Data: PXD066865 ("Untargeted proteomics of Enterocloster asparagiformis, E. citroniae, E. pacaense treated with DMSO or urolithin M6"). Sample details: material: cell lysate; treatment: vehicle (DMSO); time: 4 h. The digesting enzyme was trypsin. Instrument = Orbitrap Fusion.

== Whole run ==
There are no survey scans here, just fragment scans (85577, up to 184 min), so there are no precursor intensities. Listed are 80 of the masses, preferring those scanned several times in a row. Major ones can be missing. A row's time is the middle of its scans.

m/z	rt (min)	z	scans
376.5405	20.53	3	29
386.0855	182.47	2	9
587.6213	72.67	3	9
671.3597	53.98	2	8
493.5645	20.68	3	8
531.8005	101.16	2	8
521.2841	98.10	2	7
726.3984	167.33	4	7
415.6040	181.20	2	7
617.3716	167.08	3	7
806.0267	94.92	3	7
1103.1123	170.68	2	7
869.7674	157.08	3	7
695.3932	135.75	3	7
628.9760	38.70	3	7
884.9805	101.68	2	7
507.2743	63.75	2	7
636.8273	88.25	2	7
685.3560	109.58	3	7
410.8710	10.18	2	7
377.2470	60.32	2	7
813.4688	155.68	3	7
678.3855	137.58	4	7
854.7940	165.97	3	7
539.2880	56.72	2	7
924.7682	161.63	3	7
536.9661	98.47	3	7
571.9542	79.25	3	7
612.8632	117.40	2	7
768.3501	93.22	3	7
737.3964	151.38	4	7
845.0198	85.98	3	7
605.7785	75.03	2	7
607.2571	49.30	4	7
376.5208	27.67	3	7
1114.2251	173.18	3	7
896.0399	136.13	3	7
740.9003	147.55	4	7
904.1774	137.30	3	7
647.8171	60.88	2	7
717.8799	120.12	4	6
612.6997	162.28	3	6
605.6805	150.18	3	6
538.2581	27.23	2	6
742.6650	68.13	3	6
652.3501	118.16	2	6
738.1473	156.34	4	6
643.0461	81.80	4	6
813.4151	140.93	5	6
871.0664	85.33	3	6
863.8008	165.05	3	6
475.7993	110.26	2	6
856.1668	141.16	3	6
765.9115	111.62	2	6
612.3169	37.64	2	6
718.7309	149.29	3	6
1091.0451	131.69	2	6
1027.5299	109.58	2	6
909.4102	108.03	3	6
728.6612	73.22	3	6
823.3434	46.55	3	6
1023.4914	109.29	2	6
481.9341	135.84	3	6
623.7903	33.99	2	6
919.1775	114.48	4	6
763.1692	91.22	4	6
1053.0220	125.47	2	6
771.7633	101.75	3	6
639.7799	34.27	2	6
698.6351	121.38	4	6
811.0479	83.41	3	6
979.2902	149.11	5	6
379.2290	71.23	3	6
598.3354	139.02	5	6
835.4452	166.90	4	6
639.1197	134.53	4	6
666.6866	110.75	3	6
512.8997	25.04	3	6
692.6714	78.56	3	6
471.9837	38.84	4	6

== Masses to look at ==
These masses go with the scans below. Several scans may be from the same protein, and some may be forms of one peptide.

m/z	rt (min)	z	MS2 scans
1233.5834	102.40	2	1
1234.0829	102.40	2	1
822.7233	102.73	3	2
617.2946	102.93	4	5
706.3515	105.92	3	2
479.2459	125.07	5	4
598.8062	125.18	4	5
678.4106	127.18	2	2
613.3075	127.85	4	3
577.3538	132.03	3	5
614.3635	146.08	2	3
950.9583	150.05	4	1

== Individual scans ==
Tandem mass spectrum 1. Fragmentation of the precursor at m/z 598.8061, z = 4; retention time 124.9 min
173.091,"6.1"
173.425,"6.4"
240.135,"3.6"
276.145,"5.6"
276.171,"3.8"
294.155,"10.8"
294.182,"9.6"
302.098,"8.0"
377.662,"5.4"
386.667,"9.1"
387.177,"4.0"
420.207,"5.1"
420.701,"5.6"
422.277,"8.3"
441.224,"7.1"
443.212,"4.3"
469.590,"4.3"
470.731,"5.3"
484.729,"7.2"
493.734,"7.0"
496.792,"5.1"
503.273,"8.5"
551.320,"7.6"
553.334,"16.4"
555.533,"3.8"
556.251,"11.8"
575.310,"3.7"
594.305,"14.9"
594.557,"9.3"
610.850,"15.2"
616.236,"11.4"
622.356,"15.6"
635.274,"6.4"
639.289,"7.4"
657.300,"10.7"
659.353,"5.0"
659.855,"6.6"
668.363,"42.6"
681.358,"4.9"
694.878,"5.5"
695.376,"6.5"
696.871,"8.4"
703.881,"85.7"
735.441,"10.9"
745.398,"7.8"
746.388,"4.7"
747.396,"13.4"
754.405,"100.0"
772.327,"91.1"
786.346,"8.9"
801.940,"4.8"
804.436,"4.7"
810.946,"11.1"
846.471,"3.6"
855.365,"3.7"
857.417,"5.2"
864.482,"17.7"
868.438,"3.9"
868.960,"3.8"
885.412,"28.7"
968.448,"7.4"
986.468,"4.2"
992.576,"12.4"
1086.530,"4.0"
Proposed peptide: GVHFDTDLTADDLKELAEKFK
Conf.: 0.99
Peak assignments: 294.18 is y2, 422.28 is y3, 551.32 is y4, 622.36 is y5, 735.44 is y6, 864.48 is y7, 992.58 is y8, 496.79 is y8(2+), 553.33 is y9(2+), 610.85 is y10(2+), 668.36 is y11(2+), 703.88 is y12(2+), 469.59 is y12(3+), 754.41 is y13(2+), 503.27 is y13(3+), 810.95 is y14(2+), 294.16 is b3, 441.22 is b4, 556.25 is b5, 657.30 is b6, 772.33 is b7, 386.67 is b7(2+), 885.41 is b8, 443.21 is b8(2+), 986.47 is b9, 493.73 is b9(2+), 276.17 is y2-18, 846.47 is y7-18, 659.35 is y11-18(2+), 659.86 is y11-17(2+), 694.88 is y12-18(2+), 745.40 is y13-18(2+), 801.94 is y14-18(2+), 276.15 is b3-18, 639.29 is b6-18, 377.66 is b7-18(2+), 968.45 is b9-18, 484.73 is b9-18(2+), 635.27 is b12-18(2+), 857.42 is a8, 594.31 is prec-18(4+), 594.56 is prec-17(4+), 173.09 is int TA, 302.10 is int ADD, 695.38 is y12-18(2+) M+1

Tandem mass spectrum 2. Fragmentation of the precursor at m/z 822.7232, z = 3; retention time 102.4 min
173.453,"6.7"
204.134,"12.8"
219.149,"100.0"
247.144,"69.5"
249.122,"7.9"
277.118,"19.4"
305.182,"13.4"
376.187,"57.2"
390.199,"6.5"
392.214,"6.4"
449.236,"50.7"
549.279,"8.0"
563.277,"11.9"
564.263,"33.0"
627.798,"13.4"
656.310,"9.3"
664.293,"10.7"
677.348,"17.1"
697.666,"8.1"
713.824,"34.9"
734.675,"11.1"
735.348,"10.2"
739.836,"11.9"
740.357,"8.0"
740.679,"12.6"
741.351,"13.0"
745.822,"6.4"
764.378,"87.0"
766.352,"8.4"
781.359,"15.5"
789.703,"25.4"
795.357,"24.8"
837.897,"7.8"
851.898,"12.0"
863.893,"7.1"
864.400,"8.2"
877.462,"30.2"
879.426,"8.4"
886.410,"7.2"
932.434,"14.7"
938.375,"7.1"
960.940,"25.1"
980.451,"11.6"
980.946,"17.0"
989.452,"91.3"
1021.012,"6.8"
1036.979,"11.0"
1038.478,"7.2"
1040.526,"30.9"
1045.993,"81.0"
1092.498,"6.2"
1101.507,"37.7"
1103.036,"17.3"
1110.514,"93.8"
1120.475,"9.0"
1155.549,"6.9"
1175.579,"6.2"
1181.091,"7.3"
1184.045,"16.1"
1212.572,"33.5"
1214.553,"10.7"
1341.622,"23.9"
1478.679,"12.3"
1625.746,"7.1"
Proposed peptide: VFELGGHTFHEGDYISLDGSTGK
Conf.: 0.99
Peak assignments: 204.13 is y2, 305.18 is y3, 392.21 is y4, 449.24 is y5, 564.26 is y6, 677.35 is y7, 764.38 is y8, 877.46 is y9, 1040.53 is y10, 1155.55 is y11, 1212.57 is y12, 1341.62 is y13, 1478.68 is y14, 739.84 is y14(2+), 1625.75 is y15, 863.89 is y16(2+), 932.43 is y17(2+), 960.94 is y18(2+), 989.45 is y19(2+), 1045.99 is y20(2+), 697.67 is y20(3+), 1110.51 is y21(2+), 740.68 is y21(3+), 1184.05 is y22(2+), 789.70 is y22(3+), 247.14 is b2, 376.19 is b3, 563.28 is b10(2+), 627.80 is b11(2+), 656.31 is b12(2+), 713.82 is b13(2+), 795.36 is b14(2+), 851.90 is b15(2+), 980.45 is y19-18(2+), 980.95 is y19-17(2+), 1036.98 is y20-18(2+), 1101.51 is y21-18(2+), 886.41 is b16-18(2+), 219.15 is a2, 249.12 is int TF, 277.12 is int FE, 864.40 is y16(2+) M+1

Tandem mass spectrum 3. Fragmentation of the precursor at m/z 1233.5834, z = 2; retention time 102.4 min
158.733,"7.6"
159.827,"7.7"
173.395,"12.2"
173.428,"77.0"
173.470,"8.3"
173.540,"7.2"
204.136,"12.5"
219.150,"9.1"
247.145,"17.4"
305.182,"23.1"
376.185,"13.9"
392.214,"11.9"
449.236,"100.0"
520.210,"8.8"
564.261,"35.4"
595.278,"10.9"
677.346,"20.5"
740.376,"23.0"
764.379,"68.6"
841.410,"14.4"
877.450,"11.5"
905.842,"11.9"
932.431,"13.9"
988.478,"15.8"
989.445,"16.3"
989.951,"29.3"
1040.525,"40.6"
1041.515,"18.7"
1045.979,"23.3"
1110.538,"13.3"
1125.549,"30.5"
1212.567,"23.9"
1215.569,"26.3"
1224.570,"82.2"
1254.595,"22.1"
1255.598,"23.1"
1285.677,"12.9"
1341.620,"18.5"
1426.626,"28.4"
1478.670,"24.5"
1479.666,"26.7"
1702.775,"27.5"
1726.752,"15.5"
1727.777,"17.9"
Same neutral mass as scan 2, at another charge and at about the same time. Shared peaks include that scan's y9, y10, y12, y13, y14, y17(2+), y19(2+) and y20(2+).
Proposed peptide: VFELGGHTFHEGDYISLDGSTGK
Conf.: 0.99
Peak assignments: 204.14 is y2, 305.18 is y3, 392.21 is y4, 449.24 is y5, 564.26 is y6, 677.35 is y7, 764.38 is y8, 877.45 is y9, 1040.53 is y10, 1212.57 is y12, 1341.62 is y13, 1478.67 is y14, 932.43 is y17(2+), 989.45 is y19(2+), 1045.98 is y20(2+), 247.15 is b2, 376.19 is b3, 740.38 is b7, 841.41 is b8, 988.48 is b9, 1125.55 is b10, 1254.60 is b11, 1426.63 is b13, 1702.78 is b15, 219.15 is a2, 1224.57 is prec-18(2+), 989.95 is y19(2+) M+1, 1255.60 is b11 M+1, 1479.67 is y14 M+1

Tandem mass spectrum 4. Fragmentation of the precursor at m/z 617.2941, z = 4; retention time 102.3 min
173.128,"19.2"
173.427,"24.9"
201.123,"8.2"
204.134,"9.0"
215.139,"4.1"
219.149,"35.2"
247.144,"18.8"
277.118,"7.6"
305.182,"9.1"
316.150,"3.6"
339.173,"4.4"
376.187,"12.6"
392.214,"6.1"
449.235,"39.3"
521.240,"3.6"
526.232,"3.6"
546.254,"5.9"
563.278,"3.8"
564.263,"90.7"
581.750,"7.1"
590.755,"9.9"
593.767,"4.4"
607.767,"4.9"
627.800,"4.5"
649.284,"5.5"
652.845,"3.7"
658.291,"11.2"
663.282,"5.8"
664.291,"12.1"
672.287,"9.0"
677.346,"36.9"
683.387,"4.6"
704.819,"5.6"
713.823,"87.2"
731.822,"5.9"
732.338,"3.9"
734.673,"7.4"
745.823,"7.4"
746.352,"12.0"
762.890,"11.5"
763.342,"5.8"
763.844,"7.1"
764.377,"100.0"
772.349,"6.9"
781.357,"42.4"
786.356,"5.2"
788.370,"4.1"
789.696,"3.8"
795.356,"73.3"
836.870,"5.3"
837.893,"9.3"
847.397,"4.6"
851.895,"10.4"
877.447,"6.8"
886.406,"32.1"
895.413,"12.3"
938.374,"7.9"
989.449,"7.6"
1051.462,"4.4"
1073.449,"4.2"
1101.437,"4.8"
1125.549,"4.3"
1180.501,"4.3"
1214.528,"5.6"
Same neutral mass as scan 2, at another charge and at about the same time. Recurring here: scan 2's y3, y4, y5, y6, y7, y8, y19(2+) and y22(3+).
Proposed peptide: VFELGGHTFHEGDYISLDGSTGK
Conf.: 0.99
Peak assignments: 204.13 is y2, 305.18 is y3, 392.21 is y4, 449.24 is y5, 564.26 is y6, 677.35 is y7, 339.17 is y7(2+), 764.38 is y8, 989.45 is y19(2+), 789.70 is y22(3+), 247.14 is b2, 376.19 is b3, 1125.55 is b10, 563.28 is b10(2+), 627.80 is b11(2+), 713.82 is b13(2+), 795.36 is b14(2+), 851.90 is b15(2+), 895.41 is b16(2+), 546.25 is y6-18, 704.82 is b13-18(2+), 786.36 is b14-18(2+), 886.41 is b16-18(2+), 219.15 is a2, 173.13 is int IS-28, 201.12 is int IS, 277.12 is int FE, 316.15 is int SLD

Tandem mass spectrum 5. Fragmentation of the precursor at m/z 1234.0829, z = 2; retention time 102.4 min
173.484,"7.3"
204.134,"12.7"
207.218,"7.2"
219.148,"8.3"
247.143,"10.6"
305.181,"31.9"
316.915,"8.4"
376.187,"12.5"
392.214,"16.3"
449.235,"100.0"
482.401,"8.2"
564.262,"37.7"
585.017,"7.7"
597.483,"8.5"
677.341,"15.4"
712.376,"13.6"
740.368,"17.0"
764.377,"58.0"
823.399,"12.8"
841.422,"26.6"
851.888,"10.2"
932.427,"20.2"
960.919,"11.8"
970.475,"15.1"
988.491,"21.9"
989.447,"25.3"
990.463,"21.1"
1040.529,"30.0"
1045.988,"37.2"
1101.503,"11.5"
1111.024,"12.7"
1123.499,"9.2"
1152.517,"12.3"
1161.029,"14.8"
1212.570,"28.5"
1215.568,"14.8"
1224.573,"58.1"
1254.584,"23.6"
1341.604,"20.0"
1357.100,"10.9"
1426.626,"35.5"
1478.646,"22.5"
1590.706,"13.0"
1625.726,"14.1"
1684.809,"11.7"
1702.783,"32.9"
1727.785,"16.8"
Proposed peptide: VFELGGHTFHEGDYISLDGSTGK with an M+1 precursor
Conf.: 0.99
Peak assignments: 204.13 is y2, 305.18 is y3, 392.21 is y4, 449.24 is y5, 564.26 is y6, 677.34 is y7, 764.38 is y8, 1040.53 is y10, 1212.57 is y12, 1341.60 is y13, 1625.73 is y15, 932.43 is y17(2+), 989.45 is y19(2+), 1045.99 is y20(2+), 247.14 is b2, 376.19 is b3, 740.37 is b7, 841.42 is b8, 988.49 is b9, 1254.58 is b11, 1426.63 is b13, 1702.78 is b15, 851.89 is b15(2+), 1101.50 is y21-18(2+), 823.40 is b8-18, 970.48 is b9-18, 219.15 is a2, 712.38 is a7, 1224.57 is prec-18(2+)

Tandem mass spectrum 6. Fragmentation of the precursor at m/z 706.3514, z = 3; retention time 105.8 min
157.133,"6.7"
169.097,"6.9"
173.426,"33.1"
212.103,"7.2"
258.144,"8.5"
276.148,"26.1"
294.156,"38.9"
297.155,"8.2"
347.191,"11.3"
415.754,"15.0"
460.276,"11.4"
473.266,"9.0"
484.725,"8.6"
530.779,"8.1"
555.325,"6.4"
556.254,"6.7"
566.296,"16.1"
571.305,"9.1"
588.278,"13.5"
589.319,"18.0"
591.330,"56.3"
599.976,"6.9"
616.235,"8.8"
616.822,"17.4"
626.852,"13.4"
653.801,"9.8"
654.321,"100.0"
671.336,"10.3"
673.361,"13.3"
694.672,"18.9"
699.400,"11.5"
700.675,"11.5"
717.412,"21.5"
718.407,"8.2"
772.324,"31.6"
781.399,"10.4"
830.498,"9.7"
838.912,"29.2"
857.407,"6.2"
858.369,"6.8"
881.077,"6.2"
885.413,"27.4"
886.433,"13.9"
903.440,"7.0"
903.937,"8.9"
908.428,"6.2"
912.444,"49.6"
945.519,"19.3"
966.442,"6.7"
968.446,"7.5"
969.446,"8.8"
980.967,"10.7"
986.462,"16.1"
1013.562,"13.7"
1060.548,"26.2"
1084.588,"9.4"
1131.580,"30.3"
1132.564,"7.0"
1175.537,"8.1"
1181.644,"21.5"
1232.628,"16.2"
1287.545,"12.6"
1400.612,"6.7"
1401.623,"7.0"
Relative to scan 1, this peptide measures about 275.16 Da lighter. The peaks in common include scan 1's b3, b5, b7, b8 and b9. Shifted by that mass, divided by the ion's charge: that scan's y5 to 347.19 (y3 here), y6 to 460.28 (y4 here), y7 to 589.32 (y5 here), y8 to 717.41 (y6 here), y9(2+) to 415.75 (y7(2+) here).
Proposed peptide: GVHFDTDLTADDLKELAEK
Conf.: 0.99
Peak assignments: 347.19 is y3, 460.28 is y4, 589.32 is y5, 717.41 is y6, 830.50 is y7, 415.75 is y7(2+), 945.52 is y8, 473.27 is y8(2+), 1060.55 is y9, 530.78 is y9(2+), 1131.58 is y10, 566.30 is y10(2+), 1232.63 is y11, 616.82 is y11(2+), 673.36 is y12(2+), 781.40 is y14(2+), 838.91 is y15(2+), 912.44 is y16(2+), 980.97 is y17(2+), 654.32 is y17(3+), 294.16 is b3, 556.25 is b5, 772.32 is b7, 885.41 is b8, 986.46 is b9, 1287.55 is b12, 1400.61 is b13, 258.14 is y2-18, 571.31 is y5-18, 699.40 is y6-18, 903.44 is y16-18(2+), 903.94 is y16-17(2+), 276.15 is b3-18, 968.45 is b9-18, 484.73 is b9-18(2+), 857.41 is a8, 700.68 is prec-17(3+), 969.45 is b9-18 M+1, 1401.62 is b13 M+1

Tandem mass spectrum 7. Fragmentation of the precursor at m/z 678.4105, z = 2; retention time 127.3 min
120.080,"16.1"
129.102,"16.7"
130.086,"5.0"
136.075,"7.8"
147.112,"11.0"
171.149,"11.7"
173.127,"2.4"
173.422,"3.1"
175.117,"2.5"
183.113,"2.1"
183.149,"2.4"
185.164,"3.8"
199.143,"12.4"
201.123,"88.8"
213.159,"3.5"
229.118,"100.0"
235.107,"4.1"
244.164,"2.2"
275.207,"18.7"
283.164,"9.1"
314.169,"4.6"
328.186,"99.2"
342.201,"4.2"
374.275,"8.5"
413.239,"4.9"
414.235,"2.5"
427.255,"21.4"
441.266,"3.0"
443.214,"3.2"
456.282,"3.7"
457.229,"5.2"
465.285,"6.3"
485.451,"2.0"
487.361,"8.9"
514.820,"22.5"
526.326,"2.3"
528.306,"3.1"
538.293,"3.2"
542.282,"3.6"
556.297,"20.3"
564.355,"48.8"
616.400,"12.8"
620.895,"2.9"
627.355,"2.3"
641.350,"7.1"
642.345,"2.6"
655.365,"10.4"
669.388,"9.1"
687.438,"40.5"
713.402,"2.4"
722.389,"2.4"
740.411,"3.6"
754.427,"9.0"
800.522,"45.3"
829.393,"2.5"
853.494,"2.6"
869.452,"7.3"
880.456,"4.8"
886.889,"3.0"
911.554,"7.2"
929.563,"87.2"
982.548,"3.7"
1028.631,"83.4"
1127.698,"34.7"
Proposed peptide: DIVVEIAELVKK
Conf.: 0.99
Peak assignments: 147.11 is y1, 275.21 is y2, 374.28 is y3, 487.36 is y4, 616.40 is y5, 687.44 is y6, 800.52 is y7, 929.56 is y8, 465.29 is y8(2+), 1028.63 is y9, 514.82 is y9(2+), 1127.70 is y10, 564.36 is y10(2+), 620.90 is y11(2+), 229.12 is b2, 328.19 is b3, 427.26 is b4, 556.30 is b5, 740.41 is b7, 869.45 is b8, 982.55 is b9, 129.10 is y1-18, 130.09 is y1-17, 911.55 is y8-18, 456.28 is y8-18(2+), 201.12 is a2, 171.15 is int VV-28, 185.16 is int IV-28, 199.14 is int VV, 213.16 is int IV, 314.17 is int EIA, 342.20 is int VEI, 413.24 is int VEIA, 441.27 is int IVVE, 443.21 is int EIAE

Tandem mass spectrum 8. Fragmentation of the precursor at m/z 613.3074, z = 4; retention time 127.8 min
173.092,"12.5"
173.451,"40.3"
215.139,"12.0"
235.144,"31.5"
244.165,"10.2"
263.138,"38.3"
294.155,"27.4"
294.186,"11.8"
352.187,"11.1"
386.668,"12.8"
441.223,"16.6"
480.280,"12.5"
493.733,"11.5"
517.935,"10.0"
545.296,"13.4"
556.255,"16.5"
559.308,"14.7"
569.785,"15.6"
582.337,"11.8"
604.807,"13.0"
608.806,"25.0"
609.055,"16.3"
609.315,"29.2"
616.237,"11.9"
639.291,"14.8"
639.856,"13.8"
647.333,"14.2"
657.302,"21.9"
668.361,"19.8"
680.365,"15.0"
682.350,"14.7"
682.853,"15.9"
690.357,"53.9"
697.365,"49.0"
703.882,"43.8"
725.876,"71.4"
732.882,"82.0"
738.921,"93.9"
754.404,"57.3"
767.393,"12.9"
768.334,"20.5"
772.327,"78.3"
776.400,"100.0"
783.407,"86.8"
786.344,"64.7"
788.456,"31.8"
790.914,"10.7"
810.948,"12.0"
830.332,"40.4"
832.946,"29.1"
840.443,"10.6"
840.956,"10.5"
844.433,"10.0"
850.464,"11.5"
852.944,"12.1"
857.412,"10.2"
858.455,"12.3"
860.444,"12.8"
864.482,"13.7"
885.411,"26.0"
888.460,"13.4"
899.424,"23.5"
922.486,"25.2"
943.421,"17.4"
Against scan 1, the neutral mass is about 58.01 Da heavier. Shared peaks include scan 1's b4, b5, b6, b7, b7(2+), b8, b9(2+) and y2. Shifted by that mass, divided by the ion's charge: that scan's y3 to 480.28, y4 to 609.32, y5 to 680.37, y7 to 922.49, y9(2+) to 582.34.
Proposed peptide: GVHFDTDLTADDLKELAEK[Carboxymethyl]FK
Conf.: 0.50
Competing matches: GVHFDTDLTADDLKELAEKFK[Carboxymethyl] (0.20)
The doubt is over which residue is modified.
Peak assignments (first sequence): 294.19 is y2, 480.28 is y3, 609.32 is y4, 680.37 is y5, 922.49 is y7, 582.34 is y9(2+), 639.86 is y10(2+), 697.37 is y11(2+), 732.88 is y12(2+), 783.41 is y13(2+), 294.16 is b3, 441.22 is b4, 556.26 is b5, 657.30 is b6, 772.33 is b7, 386.67 is b7(2+), 885.41 is b8, 493.73 is b9(2+), 888.46 is y15-18(2+), 639.29 is b6-18, 857.41 is a8, 608.81 is prec-18(4+), 609.06 is prec-17(4+)

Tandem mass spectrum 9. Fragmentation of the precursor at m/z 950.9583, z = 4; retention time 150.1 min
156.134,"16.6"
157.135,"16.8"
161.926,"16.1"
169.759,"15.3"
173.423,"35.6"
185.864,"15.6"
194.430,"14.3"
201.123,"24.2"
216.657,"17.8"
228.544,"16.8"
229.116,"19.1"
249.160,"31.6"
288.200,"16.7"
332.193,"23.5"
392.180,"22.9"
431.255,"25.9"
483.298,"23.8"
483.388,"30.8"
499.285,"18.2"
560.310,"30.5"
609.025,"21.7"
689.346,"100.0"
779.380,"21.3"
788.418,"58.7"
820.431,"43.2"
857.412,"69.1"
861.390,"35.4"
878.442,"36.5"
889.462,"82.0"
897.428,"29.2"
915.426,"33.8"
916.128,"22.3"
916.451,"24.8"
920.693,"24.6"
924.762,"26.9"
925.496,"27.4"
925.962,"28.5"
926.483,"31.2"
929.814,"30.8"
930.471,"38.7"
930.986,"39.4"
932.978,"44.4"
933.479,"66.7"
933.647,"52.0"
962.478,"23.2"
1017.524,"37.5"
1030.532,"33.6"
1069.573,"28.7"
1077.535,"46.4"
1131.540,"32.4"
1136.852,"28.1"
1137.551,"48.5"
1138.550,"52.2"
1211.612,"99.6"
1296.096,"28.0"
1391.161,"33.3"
Proposed peptide: YLDPPLHEFVPTDPEDIKALADDMGMTVEEVNAK with an M+1 precursor
Conf.: 0.90
Peak assignments: 332.19 is y3, 431.26 is y4, 560.31 is y5, 689.35 is y6, 788.42 is y7, 889.46 is y8, 1077.54 is y10, 1138.55 is y21(2+), 392.18 is b3, 1211.61 is b10, 201.12 is y2-17, 1137.55 is b20-17(2+), 249.16 is a2

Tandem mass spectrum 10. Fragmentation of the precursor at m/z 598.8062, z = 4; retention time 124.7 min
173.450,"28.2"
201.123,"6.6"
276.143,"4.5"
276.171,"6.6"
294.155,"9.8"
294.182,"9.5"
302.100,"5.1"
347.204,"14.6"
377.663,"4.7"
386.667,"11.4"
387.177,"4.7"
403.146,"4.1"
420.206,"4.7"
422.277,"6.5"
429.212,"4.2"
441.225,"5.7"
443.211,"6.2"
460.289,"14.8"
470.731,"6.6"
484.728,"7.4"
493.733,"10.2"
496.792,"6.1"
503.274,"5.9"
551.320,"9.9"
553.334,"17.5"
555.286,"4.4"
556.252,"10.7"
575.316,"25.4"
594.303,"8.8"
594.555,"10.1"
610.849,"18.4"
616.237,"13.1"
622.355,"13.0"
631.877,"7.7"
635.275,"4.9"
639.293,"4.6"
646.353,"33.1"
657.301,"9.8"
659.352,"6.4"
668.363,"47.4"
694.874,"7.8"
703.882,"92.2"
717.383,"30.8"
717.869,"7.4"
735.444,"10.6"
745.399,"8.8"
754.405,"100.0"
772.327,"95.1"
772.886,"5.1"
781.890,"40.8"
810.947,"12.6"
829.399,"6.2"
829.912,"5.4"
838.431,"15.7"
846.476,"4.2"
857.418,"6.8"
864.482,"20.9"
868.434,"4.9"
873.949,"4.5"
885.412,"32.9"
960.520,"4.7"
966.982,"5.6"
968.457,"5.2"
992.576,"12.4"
Same precursor as scan 1 and at about the same time. The peaks in common include scan 1's y8(2+), y9(2+), y10(2+), y11(2+), y12(2+), y13(2+), y13(3+) and y14(2+).
Proposed peptide: GVHFDTDLTADDLKELAEKFK
Conf.: 0.99
Peak assignments: 294.18 is y2, 422.28 is y3, 551.32 is y4, 622.36 is y5, 735.44 is y6, 864.48 is y7, 992.58 is y8, 496.79 is y8(2+), 553.33 is y9(2+), 610.85 is y10(2+), 668.36 is y11(2+), 703.88 is y12(2+), 754.41 is y13(2+), 503.27 is y13(3+), 810.95 is y14(2+), 294.16 is b3, 441.23 is b4, 556.25 is b5, 657.30 is b6, 772.33 is b7, 386.67 is b7(2+), 885.41 is b8, 443.21 is b8(2+), 493.73 is b9(2+), 846.48 is y7-18, 659.35 is y11-18(2+), 694.87 is y12-18(2+), 745.40 is y13-18(2+), 276.14 is b3-18, 639.29 is b6-18, 377.66 is b7-18(2+), 968.46 is b9-18, 484.73 is b9-18(2+), 635.28 is b12-18(2+), 857.42 is a8, 594.30 is prec-18(4+), 594.56 is prec-17(4+), 302.10 is int ADD, 403.15 is int TADD
Apparently also in the isolation window: FKGALEQSVKDTEELAADLATR (4+), giving 276.17 is b2, 347.20 is y3, 460.29 is y4, 575.32 is y5, 646.35 is b6, 960.52 is b9

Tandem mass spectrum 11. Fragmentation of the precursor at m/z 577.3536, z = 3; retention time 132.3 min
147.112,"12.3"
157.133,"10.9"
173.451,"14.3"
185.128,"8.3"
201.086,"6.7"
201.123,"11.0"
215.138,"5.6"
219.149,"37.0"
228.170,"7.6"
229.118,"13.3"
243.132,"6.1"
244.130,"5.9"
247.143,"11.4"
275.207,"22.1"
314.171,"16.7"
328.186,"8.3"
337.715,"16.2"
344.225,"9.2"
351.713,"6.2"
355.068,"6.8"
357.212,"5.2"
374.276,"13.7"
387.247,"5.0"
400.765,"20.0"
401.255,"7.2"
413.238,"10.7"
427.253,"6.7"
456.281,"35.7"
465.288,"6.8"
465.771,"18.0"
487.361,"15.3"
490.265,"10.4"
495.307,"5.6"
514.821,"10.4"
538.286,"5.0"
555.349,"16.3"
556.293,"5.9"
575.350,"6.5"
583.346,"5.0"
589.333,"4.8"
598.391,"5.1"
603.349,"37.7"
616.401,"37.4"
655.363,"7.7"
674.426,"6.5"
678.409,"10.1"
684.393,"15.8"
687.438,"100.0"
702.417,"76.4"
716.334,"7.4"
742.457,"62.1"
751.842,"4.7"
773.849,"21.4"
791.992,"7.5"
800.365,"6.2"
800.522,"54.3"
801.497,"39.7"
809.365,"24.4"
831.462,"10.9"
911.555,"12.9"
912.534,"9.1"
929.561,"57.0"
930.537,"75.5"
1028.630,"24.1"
Compared with scan 7, the neutral mass is about 374.23 Da heavier. Shared peaks include that scan's y4, y5, y6, y7, y8, y8(2+), y9 and y9(2+). Moved by the same mass: scan 7's b2 to 603.35 (b5 here), b3 to 702.42 (b6 here).
Proposed peptide: FVKDIVVEIAELVKK
Conf.: 0.99
Peak assignments: 147.11 is y1, 275.21 is y2, 374.28 is y3, 487.36 is y4, 616.40 is y5, 687.44 is y6, 344.23 is y6(2+), 800.52 is y7, 400.77 is y7(2+), 929.56 is y8, 465.29 is y8(2+), 1028.63 is y9, 514.82 is y9(2+), 678.41 is y12(2+), 742.46 is y13(2+), 495.31 is y13(3+), 791.99 is y14(2+), 247.14 is b2, 490.27 is b4, 603.35 is b5, 702.42 is b6, 351.71 is b6(2+), 465.77 is b8(2+), 598.39 is y5-18, 911.56 is y8-18, 456.28 is y8-18(2+), 555.35 is y10-18(2+), 219.15 is a2, 575.35 is a5, 674.43 is a6, 157.13 is int IA-28, 185.13 is int IA, 201.09 is int AE, 201.12 is int DI-28, 215.14 is int EI-28, 228.17 is int VK, 229.12 is int DI, 243.13 is int EI, 244.13 is int KD, 314.17 is int EIA, 328.19 is int DIV, 357.21 is int KDI, 413.24 is int VEIA, 427.25 is int DIVV

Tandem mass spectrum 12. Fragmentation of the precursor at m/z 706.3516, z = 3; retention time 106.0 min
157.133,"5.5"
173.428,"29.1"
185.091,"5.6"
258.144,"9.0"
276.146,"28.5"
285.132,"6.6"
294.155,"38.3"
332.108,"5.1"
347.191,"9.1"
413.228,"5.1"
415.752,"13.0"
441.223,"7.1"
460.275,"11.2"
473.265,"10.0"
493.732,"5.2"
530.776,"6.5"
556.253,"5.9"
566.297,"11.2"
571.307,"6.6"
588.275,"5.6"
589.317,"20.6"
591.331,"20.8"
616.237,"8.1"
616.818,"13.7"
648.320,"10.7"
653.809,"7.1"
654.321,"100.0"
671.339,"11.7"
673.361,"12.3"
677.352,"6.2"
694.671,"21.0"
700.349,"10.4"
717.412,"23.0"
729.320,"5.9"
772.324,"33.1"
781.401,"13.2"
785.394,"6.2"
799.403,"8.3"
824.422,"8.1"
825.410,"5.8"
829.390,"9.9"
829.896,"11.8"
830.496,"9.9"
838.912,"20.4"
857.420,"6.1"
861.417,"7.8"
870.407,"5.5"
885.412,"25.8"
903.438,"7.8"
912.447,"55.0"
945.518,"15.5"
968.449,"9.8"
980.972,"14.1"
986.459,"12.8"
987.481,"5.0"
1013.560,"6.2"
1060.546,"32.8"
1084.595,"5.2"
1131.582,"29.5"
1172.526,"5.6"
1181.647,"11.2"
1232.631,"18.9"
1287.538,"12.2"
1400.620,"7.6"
The same precursor as scan 6 and at about the same time. Shared peaks include scan 6's y11, y11(2+), y12(2+), y14(2+), y15(2+), y16(2+), y17(2+) and y17(3+).
Proposed peptide: GVHFDTDLTADDLKELAEK
Conf.: 0.99
Peak assignments: 347.19 is y3, 460.28 is y4, 589.32 is y5, 717.41 is y6, 830.50 is y7, 415.75 is y7(2+), 945.52 is y8, 473.27 is y8(2+), 1060.55 is y9, 530.78 is y9(2+), 1131.58 is y10, 566.30 is y10(2+), 1232.63 is y11, 616.82 is y11(2+), 673.36 is y12(2+), 781.40 is y14(2+), 838.91 is y15(2+), 912.45 is y16(2+), 980.97 is y17(2+), 654.32 is y17(3+), 294.16 is b3, 441.22 is b4, 556.25 is b5, 772.32 is b7, 885.41 is b8, 986.46 is b9, 493.73 is b9(2+), 1172.53 is b11, 1287.54 is b12, 1400.62 is b13, 829.39 is b15(2+), 258.14 is y2-18, 571.31 is y5-18, 903.44 is y16-18(2+), 276.15 is b3-18, 968.45 is b9-18, 413.23 is a4, 700.35 is prec-18(3+), 285.13 is int HF, 332.11 is int DTD, 829.90 is b15(2+) M+1

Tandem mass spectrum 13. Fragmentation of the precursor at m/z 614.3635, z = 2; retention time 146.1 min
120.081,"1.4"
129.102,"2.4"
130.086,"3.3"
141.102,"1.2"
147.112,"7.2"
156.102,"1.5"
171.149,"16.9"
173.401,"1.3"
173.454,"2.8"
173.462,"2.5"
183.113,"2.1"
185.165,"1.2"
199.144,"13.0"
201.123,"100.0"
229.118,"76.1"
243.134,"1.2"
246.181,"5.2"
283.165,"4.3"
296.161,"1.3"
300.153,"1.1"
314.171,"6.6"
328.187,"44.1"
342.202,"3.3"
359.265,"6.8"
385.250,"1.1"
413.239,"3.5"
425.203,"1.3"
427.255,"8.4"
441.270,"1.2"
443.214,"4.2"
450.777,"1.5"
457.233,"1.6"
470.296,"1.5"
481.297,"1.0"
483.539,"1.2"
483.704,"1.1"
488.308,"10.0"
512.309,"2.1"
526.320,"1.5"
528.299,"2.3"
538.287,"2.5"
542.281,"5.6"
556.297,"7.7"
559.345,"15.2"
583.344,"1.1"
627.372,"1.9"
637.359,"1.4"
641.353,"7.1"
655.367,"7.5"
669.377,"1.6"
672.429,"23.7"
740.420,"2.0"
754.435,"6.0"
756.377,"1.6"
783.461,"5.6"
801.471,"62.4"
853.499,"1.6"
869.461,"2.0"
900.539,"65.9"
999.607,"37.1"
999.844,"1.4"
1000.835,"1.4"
Against scan 7, the neutral mass is about 128.09 Da lighter. The peaks in common include that scan's b2, b3, b4, b5, b7, b8 and y1. Moved by the same mass: that scan's y3 to 246.18 (y2 here), y4 to 359.27 (y3 here), y5 to 488.31 (y4 here), y6 to 559.35 (y5 here), y7 to 672.43 (y6 here).
Proposed peptide: DIVVEIAELVK
Conf.: 0.99
Peak assignments: 147.11 is y1, 246.18 is y2, 359.27 is y3, 488.31 is y4, 559.35 is y5, 672.43 is y6, 801.47 is y7, 900.54 is y8, 450.78 is y8(2+), 999.61 is y9, 229.12 is b2, 328.19 is b3, 427.26 is b4, 556.30 is b5, 669.38 is b6, 740.42 is b7, 869.46 is b8, 129.10 is y1-18, 130.09 is y1-17, 470.30 is y4-18, 783.46 is y7-18, 538.29 is b5-18, 201.12 is a2, 528.30 is a5, 171.15 is int VV-28, 199.14 is int VV, 243.13 is int EI, 296.16 is int EIA-18, 314.17 is int EIA, 342.20 is int VEI, 413.24 is int VEIA, 441.27 is int IVVE, 443.21 is int EIAE

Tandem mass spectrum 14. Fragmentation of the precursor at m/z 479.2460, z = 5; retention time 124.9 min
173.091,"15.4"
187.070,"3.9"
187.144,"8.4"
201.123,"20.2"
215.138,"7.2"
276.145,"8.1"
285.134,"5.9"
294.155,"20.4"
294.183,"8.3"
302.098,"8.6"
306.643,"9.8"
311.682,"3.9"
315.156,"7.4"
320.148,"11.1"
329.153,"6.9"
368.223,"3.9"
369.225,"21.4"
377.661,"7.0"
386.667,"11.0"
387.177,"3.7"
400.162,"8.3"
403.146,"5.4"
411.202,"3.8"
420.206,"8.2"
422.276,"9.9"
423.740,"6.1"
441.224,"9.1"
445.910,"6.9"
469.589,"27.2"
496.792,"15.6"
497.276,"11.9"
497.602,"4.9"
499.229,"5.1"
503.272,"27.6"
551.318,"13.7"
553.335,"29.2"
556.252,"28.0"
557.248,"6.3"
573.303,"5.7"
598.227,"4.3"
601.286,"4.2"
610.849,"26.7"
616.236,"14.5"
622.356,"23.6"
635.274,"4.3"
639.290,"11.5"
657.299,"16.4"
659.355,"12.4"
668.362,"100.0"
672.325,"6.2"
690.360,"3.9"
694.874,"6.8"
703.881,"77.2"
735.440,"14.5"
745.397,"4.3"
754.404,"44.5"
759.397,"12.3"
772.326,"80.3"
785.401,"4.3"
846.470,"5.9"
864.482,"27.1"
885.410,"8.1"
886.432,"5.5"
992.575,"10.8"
The same neutral mass as scan 1, at another charge and at about the same time. Shared peaks include that scan's y8(2+), y9(2+), y10(2+), y11(2+), y12(2+), y12(3+), y13(2+) and y13(3+).
Proposed peptide: GVHFDTDLTADDLKELAEKFK
Conf.: 0.99
Peak assignments: 294.18 is y2, 422.28 is y3, 551.32 is y4, 622.36 is y5, 311.68 is y5(2+), 735.44 is y6, 368.22 is y6(2+), 864.48 is y7, 992.58 is y8, 496.79 is y8(2+), 553.34 is y9(2+), 369.23 is y9(3+), 610.85 is y10(2+), 668.36 is y11(2+), 445.91 is y11(3+), 703.88 is y12(2+), 469.59 is y12(3+), 754.40 is y13(2+), 503.27 is y13(3+), 294.16 is b3, 441.22 is b4, 556.25 is b5, 657.30 is b6, 329.15 is b6(2+), 772.33 is b7, 386.67 is b7(2+), 885.41 is b8, 846.47 is y7-18, 423.74 is y7-18(2+), 659.36 is y11-18(2+), 694.87 is y12-18(2+), 745.40 is y13-18(2+), 276.15 is b3-18, 639.29 is b6-18, 320.15 is b6-18(2+), 377.66 is b7-18(2+), 635.27 is b12-18(2+), 173.09 is int TA, 187.07 is int AD, 187.14 is int LT-28, 215.14 is int LT, 285.13 is int HF, 302.10 is int ADD, 400.16 is int HFD, 403.15 is int TADD, 499.23 is int VHFD

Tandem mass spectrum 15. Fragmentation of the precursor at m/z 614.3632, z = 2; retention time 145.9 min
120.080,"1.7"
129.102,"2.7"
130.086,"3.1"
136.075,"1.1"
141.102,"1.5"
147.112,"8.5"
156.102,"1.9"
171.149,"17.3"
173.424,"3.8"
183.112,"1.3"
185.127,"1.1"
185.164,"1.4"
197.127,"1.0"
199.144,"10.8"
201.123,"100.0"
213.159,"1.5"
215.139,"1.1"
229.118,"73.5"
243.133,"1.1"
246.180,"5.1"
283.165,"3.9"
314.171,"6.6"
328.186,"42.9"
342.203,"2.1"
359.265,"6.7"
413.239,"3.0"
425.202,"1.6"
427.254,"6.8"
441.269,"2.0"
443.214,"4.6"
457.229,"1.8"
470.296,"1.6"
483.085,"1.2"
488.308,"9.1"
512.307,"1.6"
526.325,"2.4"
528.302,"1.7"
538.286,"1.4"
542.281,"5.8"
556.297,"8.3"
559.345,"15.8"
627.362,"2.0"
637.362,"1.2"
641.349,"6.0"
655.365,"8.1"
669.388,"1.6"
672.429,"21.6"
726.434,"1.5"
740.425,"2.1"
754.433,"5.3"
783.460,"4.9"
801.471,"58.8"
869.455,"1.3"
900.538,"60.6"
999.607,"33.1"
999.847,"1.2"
The same precursor as scan 13 and at about the same time. Recurring here: scan 13's y2, y3, y4, y5, y6, y7, y8 and y9.
Proposed peptide: DIVVEIAELVK
Conf.: 0.99
Peak assignments: 147.11 is y1, 246.18 is y2, 359.27 is y3, 488.31 is y4, 559.35 is y5, 672.43 is y6, 801.47 is y7, 900.54 is y8, 999.61 is y9, 229.12 is b2, 328.19 is b3, 427.25 is b4, 556.30 is b5, 869.46 is b8, 129.10 is y1-18, 130.09 is y1-17, 470.30 is y4-18, 783.46 is y7-18, 538.29 is b5-18, 201.12 is a2, 528.30 is a5, 171.15 is int VV-28, 185.13 is int IA, 185.16 is int IV-28, 199.14 is int VV, 213.16 is int IV, 215.14 is int EI-28, 243.13 is int EI, 314.17 is int EIA, 342.20 is int VEI, 413.24 is int VEIA, 441.27 is int IVVE, 443.21 is int EIAE

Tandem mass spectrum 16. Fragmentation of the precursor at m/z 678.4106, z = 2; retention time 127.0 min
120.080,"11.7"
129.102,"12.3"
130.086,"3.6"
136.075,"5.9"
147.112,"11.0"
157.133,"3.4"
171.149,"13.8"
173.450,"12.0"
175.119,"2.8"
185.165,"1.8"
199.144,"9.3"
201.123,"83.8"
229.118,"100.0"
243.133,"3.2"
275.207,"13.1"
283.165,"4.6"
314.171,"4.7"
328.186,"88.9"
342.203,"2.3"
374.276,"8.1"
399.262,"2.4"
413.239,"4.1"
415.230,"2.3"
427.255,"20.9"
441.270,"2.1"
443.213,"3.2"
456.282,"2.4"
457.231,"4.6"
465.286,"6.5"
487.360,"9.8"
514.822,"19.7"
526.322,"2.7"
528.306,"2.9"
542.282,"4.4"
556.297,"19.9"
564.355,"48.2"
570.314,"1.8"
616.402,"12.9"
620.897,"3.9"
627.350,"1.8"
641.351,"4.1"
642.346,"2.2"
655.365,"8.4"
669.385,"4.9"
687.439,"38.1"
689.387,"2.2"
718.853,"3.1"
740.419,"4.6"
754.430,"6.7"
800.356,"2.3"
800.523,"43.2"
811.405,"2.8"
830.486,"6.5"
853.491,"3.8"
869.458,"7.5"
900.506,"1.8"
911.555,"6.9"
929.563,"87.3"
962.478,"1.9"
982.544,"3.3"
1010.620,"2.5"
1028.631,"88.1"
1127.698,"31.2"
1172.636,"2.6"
The same precursor as scan 7 and at about the same time. Recurring here: that scan's y7, y8, y8(2+), y9, y9(2+), y10, y10(2+) and y11(2+).
Proposed peptide: DIVVEIAELVKK
Conf.: 0.99
Peak assignments: 147.11 is y1, 275.21 is y2, 374.28 is y3, 487.36 is y4, 616.40 is y5, 687.44 is y6, 800.52 is y7, 929.56 is y8, 465.29 is y8(2+), 1028.63 is y9, 514.82 is y9(2+), 1127.70 is y10, 564.36 is y10(2+), 620.90 is y11(2+), 229.12 is b2, 328.19 is b3, 427.26 is b4, 556.30 is b5, 669.39 is b6, 740.42 is b7, 869.46 is b8, 982.54 is b9, 129.10 is y1-18, 130.09 is y1-17, 911.56 is y8-18, 456.28 is y8-18(2+), 1010.62 is y9-18, 201.12 is a2, 399.26 is a4, 171.15 is int VV-28, 199.14 is int VV, 243.13 is int EI, 314.17 is int EIA, 342.20 is int VEI, 413.24 is int VEIA, 441.27 is int IVVE, 443.21 is int EIAE

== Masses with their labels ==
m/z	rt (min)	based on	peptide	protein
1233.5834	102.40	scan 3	VFELGGHTFHEGDYISLDGSTGK	a variant or close relative of ppdK
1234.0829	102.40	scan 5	VFELGGHTFHEGDYISLDGSTGK with an M+1 precursor	a variant or close relative of ppdK
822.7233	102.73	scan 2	VFELGGHTFHEGDYISLDGSTGK	a variant or close relative of ppdK
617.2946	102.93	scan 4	VFELGGHTFHEGDYISLDGSTGK	a variant or close relative of ppdK
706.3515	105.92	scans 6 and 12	GVHFDTDLTADDLKELAEK	a variant or close relative of ppdK
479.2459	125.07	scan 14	GVHFDTDLTADDLKELAEKFK	a variant or close relative of ppdK
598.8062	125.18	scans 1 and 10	GVHFDTDLTADDLKELAEKFK	a variant or close relative of ppdK
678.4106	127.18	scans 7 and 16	DIVVEIAELVKK	a variant or close relative of ppdK
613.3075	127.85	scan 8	GVHFDTDLTADDLKELAEK[Carboxymethyl]FK (uncertain)	a variant or close relative of ppdK, if the peptide is right
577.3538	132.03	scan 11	FVKDIVVEIAELVKK	a variant or close relative of ppdK
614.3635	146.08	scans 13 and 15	DIVVEIAELVK	a variant or close relative of ppdK
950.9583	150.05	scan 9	YLDPPLHEFVPTDPEDIKALADDMGMTVEEVNAK with an M+1 precursor	a variant or close relative of ppdK

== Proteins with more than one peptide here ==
- Scans 1, 2, 3, 4, 5, 6, 7, 9, 10, 11, 12, 13, 14, 15 and 16: 7 peptides of Pyruvate, phosphate dikinase (ppdK, A0A3E2VQK9, Enterocloster citroniae) or of its close relatives. Scan 8 may belong here too.